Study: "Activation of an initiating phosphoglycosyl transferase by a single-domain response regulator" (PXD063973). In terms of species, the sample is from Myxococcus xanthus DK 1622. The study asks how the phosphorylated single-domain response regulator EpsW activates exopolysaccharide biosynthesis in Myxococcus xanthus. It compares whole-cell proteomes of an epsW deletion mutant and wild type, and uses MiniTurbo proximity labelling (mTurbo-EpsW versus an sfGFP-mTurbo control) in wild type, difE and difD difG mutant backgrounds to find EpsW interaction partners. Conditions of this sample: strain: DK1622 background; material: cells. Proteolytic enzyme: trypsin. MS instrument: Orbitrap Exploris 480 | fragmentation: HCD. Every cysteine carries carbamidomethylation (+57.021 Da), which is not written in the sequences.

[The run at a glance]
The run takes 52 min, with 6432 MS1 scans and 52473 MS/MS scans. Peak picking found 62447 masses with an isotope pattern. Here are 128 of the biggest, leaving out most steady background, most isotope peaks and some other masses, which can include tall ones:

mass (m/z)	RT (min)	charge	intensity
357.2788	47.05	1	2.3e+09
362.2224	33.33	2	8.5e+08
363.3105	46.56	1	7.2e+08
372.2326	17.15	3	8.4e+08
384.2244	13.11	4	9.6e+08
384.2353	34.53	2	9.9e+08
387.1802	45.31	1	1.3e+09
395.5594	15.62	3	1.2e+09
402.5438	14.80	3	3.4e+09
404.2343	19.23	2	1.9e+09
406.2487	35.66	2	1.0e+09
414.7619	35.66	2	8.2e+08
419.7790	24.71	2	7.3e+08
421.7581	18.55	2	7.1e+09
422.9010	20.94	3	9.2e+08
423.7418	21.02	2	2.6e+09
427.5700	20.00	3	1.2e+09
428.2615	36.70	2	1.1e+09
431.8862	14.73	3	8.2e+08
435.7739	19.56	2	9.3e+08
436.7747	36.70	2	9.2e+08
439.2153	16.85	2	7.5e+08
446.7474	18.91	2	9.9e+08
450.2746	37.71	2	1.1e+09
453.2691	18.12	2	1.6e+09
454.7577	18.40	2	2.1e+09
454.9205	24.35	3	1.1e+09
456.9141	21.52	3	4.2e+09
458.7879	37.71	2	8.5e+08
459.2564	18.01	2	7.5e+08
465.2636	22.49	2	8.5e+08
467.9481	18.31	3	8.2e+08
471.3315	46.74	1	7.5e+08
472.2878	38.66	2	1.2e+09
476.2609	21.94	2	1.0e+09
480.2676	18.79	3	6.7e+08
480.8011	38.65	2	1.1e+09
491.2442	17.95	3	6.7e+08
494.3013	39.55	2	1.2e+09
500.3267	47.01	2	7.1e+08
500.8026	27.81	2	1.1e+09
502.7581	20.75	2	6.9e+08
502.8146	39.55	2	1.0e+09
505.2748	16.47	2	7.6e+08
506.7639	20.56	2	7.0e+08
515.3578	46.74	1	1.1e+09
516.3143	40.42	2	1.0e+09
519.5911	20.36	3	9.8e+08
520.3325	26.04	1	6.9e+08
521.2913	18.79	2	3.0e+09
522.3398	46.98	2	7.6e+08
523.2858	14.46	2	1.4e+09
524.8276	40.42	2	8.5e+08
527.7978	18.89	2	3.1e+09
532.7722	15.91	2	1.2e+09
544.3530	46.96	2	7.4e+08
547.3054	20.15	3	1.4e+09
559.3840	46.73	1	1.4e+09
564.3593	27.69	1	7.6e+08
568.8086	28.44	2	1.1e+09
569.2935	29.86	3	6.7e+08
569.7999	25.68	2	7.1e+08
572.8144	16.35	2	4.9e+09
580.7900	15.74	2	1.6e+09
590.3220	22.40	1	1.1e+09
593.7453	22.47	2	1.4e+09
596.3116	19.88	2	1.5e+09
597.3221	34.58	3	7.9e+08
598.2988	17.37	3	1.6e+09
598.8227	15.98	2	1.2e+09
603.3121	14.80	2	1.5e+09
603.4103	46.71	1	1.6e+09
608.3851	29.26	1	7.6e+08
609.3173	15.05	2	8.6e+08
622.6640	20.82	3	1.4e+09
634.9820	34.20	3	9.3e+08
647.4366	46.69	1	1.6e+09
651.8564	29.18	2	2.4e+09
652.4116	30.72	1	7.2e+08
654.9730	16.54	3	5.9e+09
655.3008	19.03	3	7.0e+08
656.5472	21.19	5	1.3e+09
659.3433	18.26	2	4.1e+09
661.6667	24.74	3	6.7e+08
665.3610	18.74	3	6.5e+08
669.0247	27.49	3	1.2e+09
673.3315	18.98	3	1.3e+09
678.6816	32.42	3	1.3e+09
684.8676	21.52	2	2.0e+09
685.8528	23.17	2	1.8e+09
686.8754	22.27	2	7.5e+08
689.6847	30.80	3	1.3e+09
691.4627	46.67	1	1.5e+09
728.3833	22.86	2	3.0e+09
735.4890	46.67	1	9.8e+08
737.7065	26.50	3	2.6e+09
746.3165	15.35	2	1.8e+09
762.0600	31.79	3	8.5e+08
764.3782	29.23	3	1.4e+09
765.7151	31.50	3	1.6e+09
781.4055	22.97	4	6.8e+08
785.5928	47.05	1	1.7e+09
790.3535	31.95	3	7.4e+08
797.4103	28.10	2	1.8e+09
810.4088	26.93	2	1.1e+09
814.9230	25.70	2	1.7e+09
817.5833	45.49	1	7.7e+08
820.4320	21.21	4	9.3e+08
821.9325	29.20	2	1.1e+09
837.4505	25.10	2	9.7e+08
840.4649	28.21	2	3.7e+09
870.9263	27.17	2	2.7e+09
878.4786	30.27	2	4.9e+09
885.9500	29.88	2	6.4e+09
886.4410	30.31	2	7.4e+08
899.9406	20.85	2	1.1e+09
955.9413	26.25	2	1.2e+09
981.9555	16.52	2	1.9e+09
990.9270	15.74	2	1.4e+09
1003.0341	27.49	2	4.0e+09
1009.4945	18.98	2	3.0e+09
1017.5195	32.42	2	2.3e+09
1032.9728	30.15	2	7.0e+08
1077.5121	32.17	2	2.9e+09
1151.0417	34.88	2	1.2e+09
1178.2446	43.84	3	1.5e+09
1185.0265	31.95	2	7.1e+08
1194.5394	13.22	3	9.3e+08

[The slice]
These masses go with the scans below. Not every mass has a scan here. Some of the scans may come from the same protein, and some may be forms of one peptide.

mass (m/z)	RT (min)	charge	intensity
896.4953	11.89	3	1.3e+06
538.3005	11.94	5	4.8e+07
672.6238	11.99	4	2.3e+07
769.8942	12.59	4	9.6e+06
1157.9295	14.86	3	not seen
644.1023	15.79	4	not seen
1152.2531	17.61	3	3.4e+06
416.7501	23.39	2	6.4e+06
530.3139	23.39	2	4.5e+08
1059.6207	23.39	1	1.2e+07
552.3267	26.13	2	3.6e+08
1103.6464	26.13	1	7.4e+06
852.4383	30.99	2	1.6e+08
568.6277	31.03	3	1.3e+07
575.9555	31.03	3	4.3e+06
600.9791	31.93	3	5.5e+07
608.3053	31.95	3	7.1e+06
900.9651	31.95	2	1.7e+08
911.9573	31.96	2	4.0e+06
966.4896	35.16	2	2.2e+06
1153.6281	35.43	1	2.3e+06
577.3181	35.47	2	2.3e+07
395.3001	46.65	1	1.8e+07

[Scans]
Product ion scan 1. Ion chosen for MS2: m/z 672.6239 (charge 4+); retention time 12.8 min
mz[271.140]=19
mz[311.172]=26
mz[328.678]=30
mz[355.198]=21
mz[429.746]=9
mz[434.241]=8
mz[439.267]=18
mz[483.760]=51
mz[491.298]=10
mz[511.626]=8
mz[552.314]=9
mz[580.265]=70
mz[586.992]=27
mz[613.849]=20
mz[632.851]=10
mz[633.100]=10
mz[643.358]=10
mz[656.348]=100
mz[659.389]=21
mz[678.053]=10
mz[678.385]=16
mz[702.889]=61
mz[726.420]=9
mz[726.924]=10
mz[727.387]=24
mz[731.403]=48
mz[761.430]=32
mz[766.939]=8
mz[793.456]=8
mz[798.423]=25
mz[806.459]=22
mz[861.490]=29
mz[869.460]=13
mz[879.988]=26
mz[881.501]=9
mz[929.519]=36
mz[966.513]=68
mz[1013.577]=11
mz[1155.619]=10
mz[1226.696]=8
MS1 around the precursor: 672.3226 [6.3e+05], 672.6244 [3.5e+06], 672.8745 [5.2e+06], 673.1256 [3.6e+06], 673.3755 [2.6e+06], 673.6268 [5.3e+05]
Assignment: AAQPKPPAPAPEKPAAAKPAAAPAQAGGR 0.90
Protein: Acetyltransferase component of pyruvate dehydrogenase complex (pdhC, Q1D8Y6)
Peaks accounted for: 656.348 is y7, 966.513 is y11, 702.889 is y16++, 483.760 is y11++, 731.403 is y24+++, 929.519 is b10, 761.430 is b8, 328.678 is y7++, 861.490 is b18++, 586.992 is y19+++, 879.988 is y19++, 311.172 is int PAAA, 798.423 is y9, 727.387 is y8, 806.459 is y26+++, 355.198 is int PEK, 271.140 is b3, 439.267 is int PAAAK, 678.385 is b22+++ isotope, 869.460 is y10, 491.298 is int PKPPA, 678.053 is b22+++, 1155.619 is b12, 429.746 is b9++, 766.939 is y17++, 511.626 is y17+++, 434.241 is int PPAPA

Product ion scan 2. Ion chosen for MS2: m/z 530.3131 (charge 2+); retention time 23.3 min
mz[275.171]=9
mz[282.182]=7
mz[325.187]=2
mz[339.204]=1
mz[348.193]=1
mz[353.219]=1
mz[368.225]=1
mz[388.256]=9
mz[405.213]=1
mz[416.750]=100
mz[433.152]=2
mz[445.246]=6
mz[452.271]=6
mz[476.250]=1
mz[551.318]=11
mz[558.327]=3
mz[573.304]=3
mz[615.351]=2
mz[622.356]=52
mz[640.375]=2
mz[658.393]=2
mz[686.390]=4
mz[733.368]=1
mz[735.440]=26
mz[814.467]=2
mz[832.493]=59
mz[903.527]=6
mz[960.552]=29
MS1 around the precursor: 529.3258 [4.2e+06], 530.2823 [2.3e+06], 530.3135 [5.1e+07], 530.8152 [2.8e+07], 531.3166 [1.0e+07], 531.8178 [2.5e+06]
Assignment: VGAPIAYIGAK 0.99
Protein: Acetyltransferase component of pyruvate dehydrogenase complex (pdhC, Q1D8Y6)
Peaks accounted for: 416.750 is y8++, 832.493 is y8, 622.356 is y6, 960.552 is y10, 735.440 is y7, 551.318 is y5, 275.171 is y3, 388.256 is y4, 282.182 is int API, 452.271 is y9++, 445.246 is int PIAY, 903.527 is y9, 558.327 is int PIAYI, 325.187 is b4, 615.351 is int PIAYIG, 348.193 is int IAY, 339.204 is int GAPI, 353.219 is int APIA, 368.225 is y7++, 405.213 is int AYIG

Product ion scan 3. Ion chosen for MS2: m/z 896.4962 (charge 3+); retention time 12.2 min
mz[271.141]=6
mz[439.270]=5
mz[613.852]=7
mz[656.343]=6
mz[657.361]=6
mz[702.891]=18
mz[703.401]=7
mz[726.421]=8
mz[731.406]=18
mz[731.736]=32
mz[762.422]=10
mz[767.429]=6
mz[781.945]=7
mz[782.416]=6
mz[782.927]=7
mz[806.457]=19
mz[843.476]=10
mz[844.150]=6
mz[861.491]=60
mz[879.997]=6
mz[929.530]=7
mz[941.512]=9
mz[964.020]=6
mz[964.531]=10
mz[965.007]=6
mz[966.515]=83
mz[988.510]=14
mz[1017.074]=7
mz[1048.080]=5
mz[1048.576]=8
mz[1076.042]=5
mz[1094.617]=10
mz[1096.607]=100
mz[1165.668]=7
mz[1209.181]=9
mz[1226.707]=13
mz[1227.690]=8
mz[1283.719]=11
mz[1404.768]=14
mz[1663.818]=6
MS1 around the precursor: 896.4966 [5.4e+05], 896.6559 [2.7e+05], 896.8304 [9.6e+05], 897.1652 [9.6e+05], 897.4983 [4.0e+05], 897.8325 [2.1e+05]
The same neutral mass as scan 1, at another charge. The peaks in common include scan 1's b3, b10, b18++, y7, y11, y16++, y19++ and y26+++.
Assignment: AAQPKPPAPAPEKPAAAKPAAAPAQAGGR 0.90
Protein: Acetyltransferase component of pyruvate dehydrogenase complex (pdhC, Q1D8Y6)
Peaks accounted for: 1096.607 is y24++, 966.515 is y11, 861.491 is b18++, 806.457 is y26+++, 702.891 is y16++, 1404.768 is y16, 1283.719 is b13, 1094.617 is y12, 1209.181 is y26++, 1048.576 is y23++ isotope, 929.530 is b10, 964.020 is y21++, 656.343 is y7, 271.141 is b3, 879.997 is y19++, 439.270 is int PAAAK, 1048.080 is y23++

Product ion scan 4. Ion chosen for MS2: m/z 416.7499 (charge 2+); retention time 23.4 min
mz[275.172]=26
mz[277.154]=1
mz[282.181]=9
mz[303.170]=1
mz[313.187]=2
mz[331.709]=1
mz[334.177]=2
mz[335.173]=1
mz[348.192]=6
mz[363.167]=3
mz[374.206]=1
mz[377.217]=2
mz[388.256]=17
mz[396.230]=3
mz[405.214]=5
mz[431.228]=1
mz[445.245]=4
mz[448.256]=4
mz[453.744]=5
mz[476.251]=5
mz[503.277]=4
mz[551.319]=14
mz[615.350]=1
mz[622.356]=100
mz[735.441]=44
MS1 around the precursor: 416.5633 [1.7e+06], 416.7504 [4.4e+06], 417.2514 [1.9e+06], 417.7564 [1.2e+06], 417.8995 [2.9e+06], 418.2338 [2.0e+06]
Relative to scan 2, the neutral mass is about 227.13 Da lighter. The two peak together, so the shorter may have broken off the longer in the ion source. Recurring here: that scan's y3, y4, y5, y6 and y7.
Assignment: PIAYIGAK 0.99
Protein: Acetyltransferase component of pyruvate dehydrogenase complex (pdhC, Q1D8Y6)
Peaks accounted for: 622.356 is y6, 735.441 is y7, 275.172 is y3, 388.256 is y4, 551.319 is y5, 282.181 is b3, 348.192 is int IAY, 405.214 is int AYIG, 445.245 is b4, 334.177 is int YIG, 615.350 is b6, 303.170 is y6-NH3++, 277.154 is int YI

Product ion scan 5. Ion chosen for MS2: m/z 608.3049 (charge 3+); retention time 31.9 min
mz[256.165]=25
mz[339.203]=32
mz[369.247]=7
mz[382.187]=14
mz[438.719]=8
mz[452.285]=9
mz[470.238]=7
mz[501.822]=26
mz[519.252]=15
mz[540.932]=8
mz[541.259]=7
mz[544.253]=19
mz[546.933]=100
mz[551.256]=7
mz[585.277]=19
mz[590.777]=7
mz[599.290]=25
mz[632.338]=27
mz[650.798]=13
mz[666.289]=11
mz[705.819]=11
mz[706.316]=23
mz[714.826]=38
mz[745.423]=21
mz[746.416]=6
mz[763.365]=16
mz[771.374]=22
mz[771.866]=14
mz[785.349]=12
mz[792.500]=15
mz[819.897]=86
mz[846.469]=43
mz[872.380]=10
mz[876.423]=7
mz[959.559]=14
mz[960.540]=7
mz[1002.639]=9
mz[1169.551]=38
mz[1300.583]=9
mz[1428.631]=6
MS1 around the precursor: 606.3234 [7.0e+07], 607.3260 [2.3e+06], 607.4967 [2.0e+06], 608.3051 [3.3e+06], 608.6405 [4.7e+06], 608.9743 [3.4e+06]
Assignment: AIPIQMPSLSPTMTEGK, carrying a sodium ion in place of a proton (+21.982 Da) at an undetermined site 0.90
Protein: Acetyltransferase component of pyruvate dehydrogenase complex (pdhC, Q1D8Y6)
Peaks accounted for: 546.933 is y15+++, 819.897 is y15++, 1169.551 is y11, 714.826 is y13++, 339.203 is int PIQ, 706.316 is y13-NH3++, 771.374 is y14++, 585.277 is y11++, 650.798 is y12++, 785.349 is y7, 705.819 is y13-H2O++, 872.380 is y8, 1300.583 is y12, 452.285 is int IPIQ, 1428.631 is y13

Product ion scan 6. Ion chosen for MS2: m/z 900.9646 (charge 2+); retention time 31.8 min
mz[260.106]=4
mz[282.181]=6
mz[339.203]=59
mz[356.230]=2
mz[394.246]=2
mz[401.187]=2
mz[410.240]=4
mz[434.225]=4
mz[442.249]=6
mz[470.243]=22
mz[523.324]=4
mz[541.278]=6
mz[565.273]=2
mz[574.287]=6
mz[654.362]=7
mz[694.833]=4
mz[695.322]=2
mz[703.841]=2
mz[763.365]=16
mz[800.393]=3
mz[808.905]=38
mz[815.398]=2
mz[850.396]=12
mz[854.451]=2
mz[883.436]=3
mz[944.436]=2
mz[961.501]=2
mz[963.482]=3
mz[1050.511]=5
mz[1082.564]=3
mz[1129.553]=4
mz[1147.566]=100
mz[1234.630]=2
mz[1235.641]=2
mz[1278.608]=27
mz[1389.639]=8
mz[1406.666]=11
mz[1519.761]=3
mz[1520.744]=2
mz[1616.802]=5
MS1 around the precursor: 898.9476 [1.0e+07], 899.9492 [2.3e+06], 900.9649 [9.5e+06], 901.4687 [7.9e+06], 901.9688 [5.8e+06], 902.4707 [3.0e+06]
Compared with scan 5, this peptide measures about 21.98 Da lighter. Moved by the same mass, divided by the ion's charge: that scan's y7 to 763.365, y8 to 850.396, y11 to 1147.566, y11++ to 574.287, y12 to 1278.608.
Assignment: AIPIQMPSLSPTMTEGK 0.99
Protein: Acetyltransferase component of pyruvate dehydrogenase complex (pdhC, Q1D8Y6)
Peaks accounted for: 1147.566 is y11, 339.203 is int PIQ, 808.905 is y15++, 1278.608 is y12, 470.243 is int PIQM, 763.365 is y7, 850.396 is y8, 1406.666 is y13, 1389.639 is y13-NH3, 654.362 is b6, 574.287 is y11++, 282.181 is b3, 1050.511 is y10, 1616.802 is y15, 694.833 is y13-H2O++, 260.106 is int QM, 523.324 is b5, 1129.553 is y11-H2O, 434.225 is y4, 800.393 is y15-NH3++, 1519.761 is y14, 963.482 is y9, 695.322 is y13-NH3++, 703.841 is y13++

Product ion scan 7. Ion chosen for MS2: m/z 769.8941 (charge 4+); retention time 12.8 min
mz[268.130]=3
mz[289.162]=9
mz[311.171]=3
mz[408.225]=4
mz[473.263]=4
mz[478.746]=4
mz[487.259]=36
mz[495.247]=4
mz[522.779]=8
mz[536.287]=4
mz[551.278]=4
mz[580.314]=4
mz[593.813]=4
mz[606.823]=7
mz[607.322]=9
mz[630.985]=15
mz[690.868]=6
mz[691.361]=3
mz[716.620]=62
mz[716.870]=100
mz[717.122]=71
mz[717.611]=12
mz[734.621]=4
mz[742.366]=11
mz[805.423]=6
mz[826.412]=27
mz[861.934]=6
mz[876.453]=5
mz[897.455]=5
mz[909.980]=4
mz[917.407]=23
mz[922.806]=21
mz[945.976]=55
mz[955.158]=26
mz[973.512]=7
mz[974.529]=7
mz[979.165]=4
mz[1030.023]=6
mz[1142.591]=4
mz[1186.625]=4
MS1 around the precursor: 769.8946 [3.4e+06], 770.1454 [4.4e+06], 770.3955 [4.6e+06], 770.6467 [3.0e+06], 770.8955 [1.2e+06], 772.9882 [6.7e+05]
Assignment: AAAPPEQKPQPAPAAPAPQAAAKPASSGGGDNR 0.90
Protein: Acetyltransferase component of pyruvate dehydrogenase complex (pdhC, Q1D8Y6)
Peaks accounted for: 716.870 is y30++++ isotope, 717.122 is y30++++ 2nd isotope, 716.620 is y30++++, 945.976 is y21++, 826.412 is y18++, 955.158 is y30+++, 917.407 is y10, 922.806 is y29+++, 630.985 is y21+++, 742.366 is y16++, 289.162 is y2, 861.934 is y19++, 1030.023 is y23++, 897.455 is y20++, 551.278 is y18+++, 1186.625 is b12, 909.980 is b19++, 495.247 is y16+++, 408.225 is b5, 536.287 is int PAPQAA, 593.813 is b12++, 580.314 is int PPEQK, 311.171 is b4

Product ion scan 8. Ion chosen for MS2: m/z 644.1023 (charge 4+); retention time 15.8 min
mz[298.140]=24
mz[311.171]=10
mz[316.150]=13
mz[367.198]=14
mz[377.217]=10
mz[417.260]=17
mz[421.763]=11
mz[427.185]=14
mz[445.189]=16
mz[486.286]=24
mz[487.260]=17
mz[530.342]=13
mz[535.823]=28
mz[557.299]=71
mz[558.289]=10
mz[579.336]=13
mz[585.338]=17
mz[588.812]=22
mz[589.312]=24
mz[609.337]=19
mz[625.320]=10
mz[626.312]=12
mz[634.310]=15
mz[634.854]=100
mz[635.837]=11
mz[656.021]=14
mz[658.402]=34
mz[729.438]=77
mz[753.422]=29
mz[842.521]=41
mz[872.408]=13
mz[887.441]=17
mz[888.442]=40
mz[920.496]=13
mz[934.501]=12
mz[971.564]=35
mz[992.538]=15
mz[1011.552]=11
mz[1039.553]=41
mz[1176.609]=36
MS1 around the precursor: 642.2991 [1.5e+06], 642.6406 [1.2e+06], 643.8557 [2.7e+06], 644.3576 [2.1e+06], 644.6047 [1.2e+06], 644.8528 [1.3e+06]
Assignment: QVAPAAAPPEQKPQPAPAAPAPQAAAK 0.60
Protein: Acetyltransferase component of pyruvate dehydrogenase complex (pdhC, Q1D8Y6), if the peptide is right
Peaks accounted for: 753.422 is y8, 609.337 is b7, 585.338 is y6, 992.538 is y11, 934.501 is y19++, 377.217 is y8++

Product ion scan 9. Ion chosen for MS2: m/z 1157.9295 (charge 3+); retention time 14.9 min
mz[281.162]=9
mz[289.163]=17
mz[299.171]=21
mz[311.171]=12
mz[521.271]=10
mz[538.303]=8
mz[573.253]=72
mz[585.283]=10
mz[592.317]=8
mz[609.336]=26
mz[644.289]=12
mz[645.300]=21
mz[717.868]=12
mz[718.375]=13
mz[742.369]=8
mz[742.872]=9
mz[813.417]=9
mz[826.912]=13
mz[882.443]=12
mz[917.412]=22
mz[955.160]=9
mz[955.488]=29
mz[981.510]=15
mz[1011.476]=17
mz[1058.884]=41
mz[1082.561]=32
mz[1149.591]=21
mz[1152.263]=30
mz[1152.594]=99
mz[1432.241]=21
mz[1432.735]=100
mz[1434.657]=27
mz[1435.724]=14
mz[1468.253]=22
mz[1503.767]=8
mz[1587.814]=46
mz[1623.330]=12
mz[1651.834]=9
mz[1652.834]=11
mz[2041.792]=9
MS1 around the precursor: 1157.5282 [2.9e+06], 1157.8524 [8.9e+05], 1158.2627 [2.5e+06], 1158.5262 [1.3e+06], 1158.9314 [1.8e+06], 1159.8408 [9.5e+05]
Relative to scan 7, the neutral mass is about 395.22 Da heavier. Recurring here: scan 7's y2, y10 and y16++.
Assignment: QVAPAAAPPEQKPQPAPAAPAPQAAAKPASSGGGDNR 0.60
Protein: Acetyltransferase component of pyruvate dehydrogenase complex (pdhC, Q1D8Y6), if the peptide is right
Peaks accounted for: 1152.594 is p-NH3+++ isotope, 1152.263 is p-NH3+++, 609.336 is b7, 917.412 is y10, 299.171 is b3, 1432.241 is y30++, 289.163 is y2, 981.510 is y22++, 311.171 is int APAA, 644.289 is y7-H2O, 1652.834 is y18 isotope, 521.271 is b6-NH3, 585.283 is y13-H2O++, 1651.834 is y18, 742.872 is y16++ isotope, 281.162 is b3-H2O, 592.317 is b7-NH3, 538.303 is b6, 742.369 is y16++

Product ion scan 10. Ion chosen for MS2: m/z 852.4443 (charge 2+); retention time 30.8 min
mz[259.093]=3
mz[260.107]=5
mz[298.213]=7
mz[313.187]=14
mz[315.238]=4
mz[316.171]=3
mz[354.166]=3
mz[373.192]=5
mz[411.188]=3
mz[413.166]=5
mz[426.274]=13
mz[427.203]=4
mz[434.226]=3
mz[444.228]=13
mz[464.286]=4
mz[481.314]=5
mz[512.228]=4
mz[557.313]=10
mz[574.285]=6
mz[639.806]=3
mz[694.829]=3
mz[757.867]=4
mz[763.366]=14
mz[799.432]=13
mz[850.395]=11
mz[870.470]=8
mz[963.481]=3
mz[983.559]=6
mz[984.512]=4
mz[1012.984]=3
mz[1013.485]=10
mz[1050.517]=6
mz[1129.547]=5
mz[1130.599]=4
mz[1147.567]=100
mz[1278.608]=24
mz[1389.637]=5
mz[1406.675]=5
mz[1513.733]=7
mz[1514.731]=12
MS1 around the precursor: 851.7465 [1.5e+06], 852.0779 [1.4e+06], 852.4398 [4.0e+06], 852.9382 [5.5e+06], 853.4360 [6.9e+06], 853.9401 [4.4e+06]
Assignment: IAIQMPSLSPTMTEGK 0.90
Protein: Acetyltransferase component of pyruvate dehydrogenase complex (pdhC, Q1D8Y6)
Peaks accounted for: 1147.567 is y11, 1278.608 is y12, 313.187 is int AIQ, 763.366 is y7, 444.228 is int AIQM, 426.274 is b4, 850.395 is y8, 557.313 is b5, 298.213 is b3, 1050.517 is y10, 574.285 is y11++, 1129.547 is y11-H2O, 1406.675 is y13, 373.192 is int IQM, 1389.637 is y13-NH3, 260.107 is int QM, 434.226 is y4, 694.829 is y13-H2O++, 639.806 is y12++, 963.481 is y9

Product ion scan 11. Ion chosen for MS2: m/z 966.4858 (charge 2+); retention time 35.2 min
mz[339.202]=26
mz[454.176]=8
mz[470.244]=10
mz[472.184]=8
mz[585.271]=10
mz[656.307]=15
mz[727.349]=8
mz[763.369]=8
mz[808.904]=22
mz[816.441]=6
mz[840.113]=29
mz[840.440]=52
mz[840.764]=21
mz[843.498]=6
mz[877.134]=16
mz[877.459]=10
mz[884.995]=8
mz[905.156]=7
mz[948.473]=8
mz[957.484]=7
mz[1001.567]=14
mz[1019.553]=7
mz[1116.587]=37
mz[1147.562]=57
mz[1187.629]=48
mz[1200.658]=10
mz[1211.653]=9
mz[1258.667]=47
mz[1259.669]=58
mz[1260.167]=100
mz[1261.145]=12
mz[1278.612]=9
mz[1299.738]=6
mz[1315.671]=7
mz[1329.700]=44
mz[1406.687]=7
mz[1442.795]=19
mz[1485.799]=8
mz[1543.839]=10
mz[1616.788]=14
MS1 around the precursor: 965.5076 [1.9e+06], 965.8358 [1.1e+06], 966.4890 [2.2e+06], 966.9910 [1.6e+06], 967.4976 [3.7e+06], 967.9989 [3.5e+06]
Against scan 6, this peptide measures about 131.04 Da heavier. Shared peaks include that scan's y7, y11, y12, y13, y15 and y15++.
Assignment: MAIPIQMPSLSPTMTEGK 0.90
Protein: Acetyltransferase component of pyruvate dehydrogenase complex (pdhC, Q1D8Y6)
Peaks accounted for: 1147.562 is y11, 808.904 is y15++, 1616.788 is y15, 1278.612 is y12, 763.369 is y7, 957.484 is p-H2O++, 1406.687 is y13

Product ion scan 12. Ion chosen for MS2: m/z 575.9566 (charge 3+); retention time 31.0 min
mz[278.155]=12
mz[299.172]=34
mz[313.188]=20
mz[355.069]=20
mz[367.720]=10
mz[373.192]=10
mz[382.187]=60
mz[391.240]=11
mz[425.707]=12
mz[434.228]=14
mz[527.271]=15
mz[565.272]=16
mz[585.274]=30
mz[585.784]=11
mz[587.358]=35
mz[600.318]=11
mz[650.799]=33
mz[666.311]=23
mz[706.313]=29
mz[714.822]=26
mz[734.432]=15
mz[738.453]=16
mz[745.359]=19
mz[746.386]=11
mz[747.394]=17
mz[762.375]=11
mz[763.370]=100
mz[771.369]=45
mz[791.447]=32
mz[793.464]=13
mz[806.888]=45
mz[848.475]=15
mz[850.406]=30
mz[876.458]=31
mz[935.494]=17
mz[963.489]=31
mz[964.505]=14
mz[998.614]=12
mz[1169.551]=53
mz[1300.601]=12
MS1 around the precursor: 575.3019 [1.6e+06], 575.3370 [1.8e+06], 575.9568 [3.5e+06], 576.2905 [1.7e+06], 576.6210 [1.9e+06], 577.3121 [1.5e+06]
Assignment: no peptide assigned

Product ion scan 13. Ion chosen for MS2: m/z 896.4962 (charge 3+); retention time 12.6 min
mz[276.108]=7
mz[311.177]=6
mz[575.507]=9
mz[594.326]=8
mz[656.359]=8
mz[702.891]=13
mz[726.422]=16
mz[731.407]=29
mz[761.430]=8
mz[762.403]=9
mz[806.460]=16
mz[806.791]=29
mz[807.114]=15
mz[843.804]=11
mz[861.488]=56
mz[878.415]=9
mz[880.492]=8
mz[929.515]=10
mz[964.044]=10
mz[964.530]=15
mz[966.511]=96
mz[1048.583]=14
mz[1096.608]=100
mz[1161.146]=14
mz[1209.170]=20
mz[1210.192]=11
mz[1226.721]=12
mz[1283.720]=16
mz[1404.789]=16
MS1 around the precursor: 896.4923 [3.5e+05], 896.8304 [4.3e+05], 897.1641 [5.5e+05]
Same precursor as scan 3 and at about the same time. The peaks in common include scan 3's b13, b18++, y7, y11, y16, y16++, y24++ and y26++.
Assignment: AAQPKPPAPAPEKPAAAKPAAAPAQAGGR 0.90
Protein: Acetyltransferase component of pyruvate dehydrogenase complex (pdhC, Q1D8Y6)
Peaks accounted for: 1096.608 is y24++, 966.511 is y11, 861.488 is b18++, 1209.170 is y26++, 1404.789 is y16, 1283.720 is b13, 702.891 is y16++, 929.515 is b10, 964.044 is y21++, 761.430 is b8, 656.359 is y7, 594.326 is int PEKPAA

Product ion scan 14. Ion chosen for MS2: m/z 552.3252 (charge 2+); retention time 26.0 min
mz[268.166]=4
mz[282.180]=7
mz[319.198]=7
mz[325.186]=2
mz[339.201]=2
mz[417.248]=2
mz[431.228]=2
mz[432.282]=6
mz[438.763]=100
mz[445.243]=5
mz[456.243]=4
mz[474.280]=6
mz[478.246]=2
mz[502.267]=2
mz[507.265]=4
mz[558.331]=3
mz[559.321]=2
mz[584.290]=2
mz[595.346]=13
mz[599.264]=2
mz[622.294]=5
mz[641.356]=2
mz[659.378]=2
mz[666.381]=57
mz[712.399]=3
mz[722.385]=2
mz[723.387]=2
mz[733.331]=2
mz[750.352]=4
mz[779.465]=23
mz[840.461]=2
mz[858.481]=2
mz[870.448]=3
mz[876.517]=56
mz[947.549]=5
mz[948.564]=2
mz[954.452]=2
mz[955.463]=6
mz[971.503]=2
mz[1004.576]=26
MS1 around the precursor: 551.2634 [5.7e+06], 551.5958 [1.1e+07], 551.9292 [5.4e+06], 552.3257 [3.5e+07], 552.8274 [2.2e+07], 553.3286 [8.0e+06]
Assignment: VGAPIAYLTAK 0.99
Protein: Acetyltransferase component of pyruvate dehydrogenase complex (pdhC, Q1D8Y6)
Peaks accounted for: 438.763 is y8++, 666.381 is y6, 876.517 is y8, 1004.576 is y10, 779.465 is y7, 595.346 is y5, 282.180 is int API, 319.198 is y3, 432.282 is y4, 474.280 is y9++, 947.549 is y9, 445.243 is int PIAY, 558.331 is int PIAYL, 659.378 is int PIAYLT, 339.201 is int GAPI, 325.186 is b4
Probably co-isolated: ESVDPAVGFQDFQGR (3+), giving 507.265 is y4, 599.264 is b6, 622.294 is y5, 750.352 is y6

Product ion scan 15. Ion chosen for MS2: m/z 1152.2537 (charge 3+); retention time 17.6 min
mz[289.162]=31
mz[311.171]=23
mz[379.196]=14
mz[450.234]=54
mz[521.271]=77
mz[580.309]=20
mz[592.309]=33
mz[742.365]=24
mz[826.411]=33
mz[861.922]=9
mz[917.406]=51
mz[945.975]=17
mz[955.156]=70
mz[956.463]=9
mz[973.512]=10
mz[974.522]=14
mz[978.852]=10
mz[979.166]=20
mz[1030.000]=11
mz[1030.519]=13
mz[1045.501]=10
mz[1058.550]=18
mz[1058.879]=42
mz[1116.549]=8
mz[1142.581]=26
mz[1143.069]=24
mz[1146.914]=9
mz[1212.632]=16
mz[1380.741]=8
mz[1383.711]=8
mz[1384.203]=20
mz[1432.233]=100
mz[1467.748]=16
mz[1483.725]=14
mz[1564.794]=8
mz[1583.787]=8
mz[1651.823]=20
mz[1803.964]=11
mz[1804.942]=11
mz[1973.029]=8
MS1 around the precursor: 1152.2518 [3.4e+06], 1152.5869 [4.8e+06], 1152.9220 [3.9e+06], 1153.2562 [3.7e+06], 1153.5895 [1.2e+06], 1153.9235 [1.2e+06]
Against scan 7, this peptide measures about 378.19 Da heavier. Shared peaks include that scan's y2, y10, y16++, y18++, y19++, y21++ and y23++. Shifted by that mass: scan 7's b12 to 1564.794 (b16 here).
Assignment: (-17.03)-QVAPAAAPPEQKPQPAPAAPAPQAAAKPASSGGGDNR 0.90
Protein: Acetyltransferase component of pyruvate dehydrogenase complex (pdhC, Q1D8Y6)
Peaks accounted for: 1432.233 is y30++, 521.271 is b6, 450.234 is b5, 917.406 is y10, 826.411 is y18++, 592.309 is b7, 289.162 is y2, 1142.581 is y25++, 742.365 is y16++, 311.171 is int APAA, 580.309 is int PPEQK, 1651.823 is y18, 1384.203 is y29++ isotope, 945.975 is y21++, 1467.748 is y31++, 1483.725 is y16, 379.196 is b4, 1030.000 is y23++, 1803.964 is b19, 1045.501 is y11, 861.922 is y19++, 1383.711 is y29++, 1564.794 is b16, 1116.549 is y12, 1583.787 is b35++

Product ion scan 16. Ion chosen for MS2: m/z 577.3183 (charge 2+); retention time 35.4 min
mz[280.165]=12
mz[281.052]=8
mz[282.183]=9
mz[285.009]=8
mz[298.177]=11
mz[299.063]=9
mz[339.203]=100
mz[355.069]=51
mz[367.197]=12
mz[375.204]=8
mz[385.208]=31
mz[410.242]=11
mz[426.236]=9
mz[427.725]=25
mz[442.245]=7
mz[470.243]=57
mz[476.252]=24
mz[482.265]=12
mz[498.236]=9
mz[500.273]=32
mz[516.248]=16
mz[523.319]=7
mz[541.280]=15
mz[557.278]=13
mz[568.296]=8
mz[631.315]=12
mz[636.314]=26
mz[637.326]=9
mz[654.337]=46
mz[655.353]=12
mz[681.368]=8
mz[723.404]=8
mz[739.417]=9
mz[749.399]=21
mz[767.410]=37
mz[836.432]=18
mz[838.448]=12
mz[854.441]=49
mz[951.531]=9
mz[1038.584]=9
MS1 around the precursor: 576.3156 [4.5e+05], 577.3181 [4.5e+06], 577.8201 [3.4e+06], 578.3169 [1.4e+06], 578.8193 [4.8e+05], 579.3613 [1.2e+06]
Relative to scan 6, this peptide measures about 647.29 Da lighter. Recurring here: that scan's b3 and b5. Shifted by that mass: scan 6's y11 to 500.273 (y5 here), y12 to 631.315 (y6 here).
Assignment: AIPIQMPSLSP 0.99
Protein: Acetyltransferase component of pyruvate dehydrogenase complex (pdhC, Q1D8Y6)
Peaks accounted for: 339.203 is int PIQ, 470.243 is int PIQM, 854.441 is y8-H2O, 500.273 is y5, 385.208 is y4-H2O, 631.315 is y6, 838.448 is b8, 482.265 is y5-H2O, 298.177 is y3-H2O, 1038.584 is b10, 951.531 is b9, 637.326 is b6-NH3, 282.183 is b3, 523.319 is b5

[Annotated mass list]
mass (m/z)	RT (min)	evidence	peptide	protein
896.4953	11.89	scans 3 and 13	AAQPKPPAPAPEKPAAAKPAAAPAQAGGR	pdhC
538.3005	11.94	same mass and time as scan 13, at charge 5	AAQPKPPAPAPEKPAAAKPAAAPAQAGGR	pdhC
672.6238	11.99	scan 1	AAQPKPPAPAPEKPAAAKPAAAPAQAGGR	pdhC
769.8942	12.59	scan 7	AAAPPEQKPQPAPAAPAPQAAAKPASSGGGDNR	pdhC
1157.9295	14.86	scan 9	QVAPAAAPPEQKPQPAPAAPAPQAAAKPASSGGGDNR (uncertain)	pdhC, if the peptide is right
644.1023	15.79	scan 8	QVAPAAAPPEQKPQPAPAAPAPQAAAK (uncertain)	pdhC, if the peptide is right
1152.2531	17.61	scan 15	(-17.03)-QVAPAAAPPEQKPQPAPAAPAPQAAAKPASSGGGDNR	pdhC
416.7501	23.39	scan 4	PIAYIGAK	pdhC
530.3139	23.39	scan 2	VGAPIAYIGAK	pdhC
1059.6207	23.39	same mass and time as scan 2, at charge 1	VGAPIAYIGAK	pdhC
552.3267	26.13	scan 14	VGAPIAYLTAK	pdhC
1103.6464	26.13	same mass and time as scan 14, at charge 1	VGAPIAYLTAK	pdhC
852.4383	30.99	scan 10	IAIQMPSLSPTMTEGK	pdhC
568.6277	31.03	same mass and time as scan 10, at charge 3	IAIQMPSLSPTMTEGK	pdhC
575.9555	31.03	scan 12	not assigned	-
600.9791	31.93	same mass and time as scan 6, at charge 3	AIPIQMPSLSPTMTEGK	pdhC
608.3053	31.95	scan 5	AIPIQMPSLSPTMTEGK plus a sodium ion in place of a proton (+21.982 Da), site not determined	pdhC
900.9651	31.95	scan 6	AIPIQMPSLSPTMTEGK	pdhC
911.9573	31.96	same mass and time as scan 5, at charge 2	AIPIQMPSLSPTMTEGK with a sodium ion in place of a proton (+21.982 Da) (unlocalised)	pdhC
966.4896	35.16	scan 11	MAIPIQMPSLSPTMTEGK	pdhC
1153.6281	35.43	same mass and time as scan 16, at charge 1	AIPIQMPSLSP	pdhC
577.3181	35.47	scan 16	AIPIQMPSLSP	pdhC
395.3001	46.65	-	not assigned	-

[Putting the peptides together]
- Scans 1, 2, 3, 4, 5, 6, 7, 10, 11, 13, 14, 15 and 16: 10 peptides of Acetyltransferase component of pyruvate dehydrogenase complex (pdhC, Q1D8Y6). These scans cover residues 1-18, 69-79, 88-140, 191-201 and 211-239 of its 527 residues. Scans 8 and 9 may belong here too.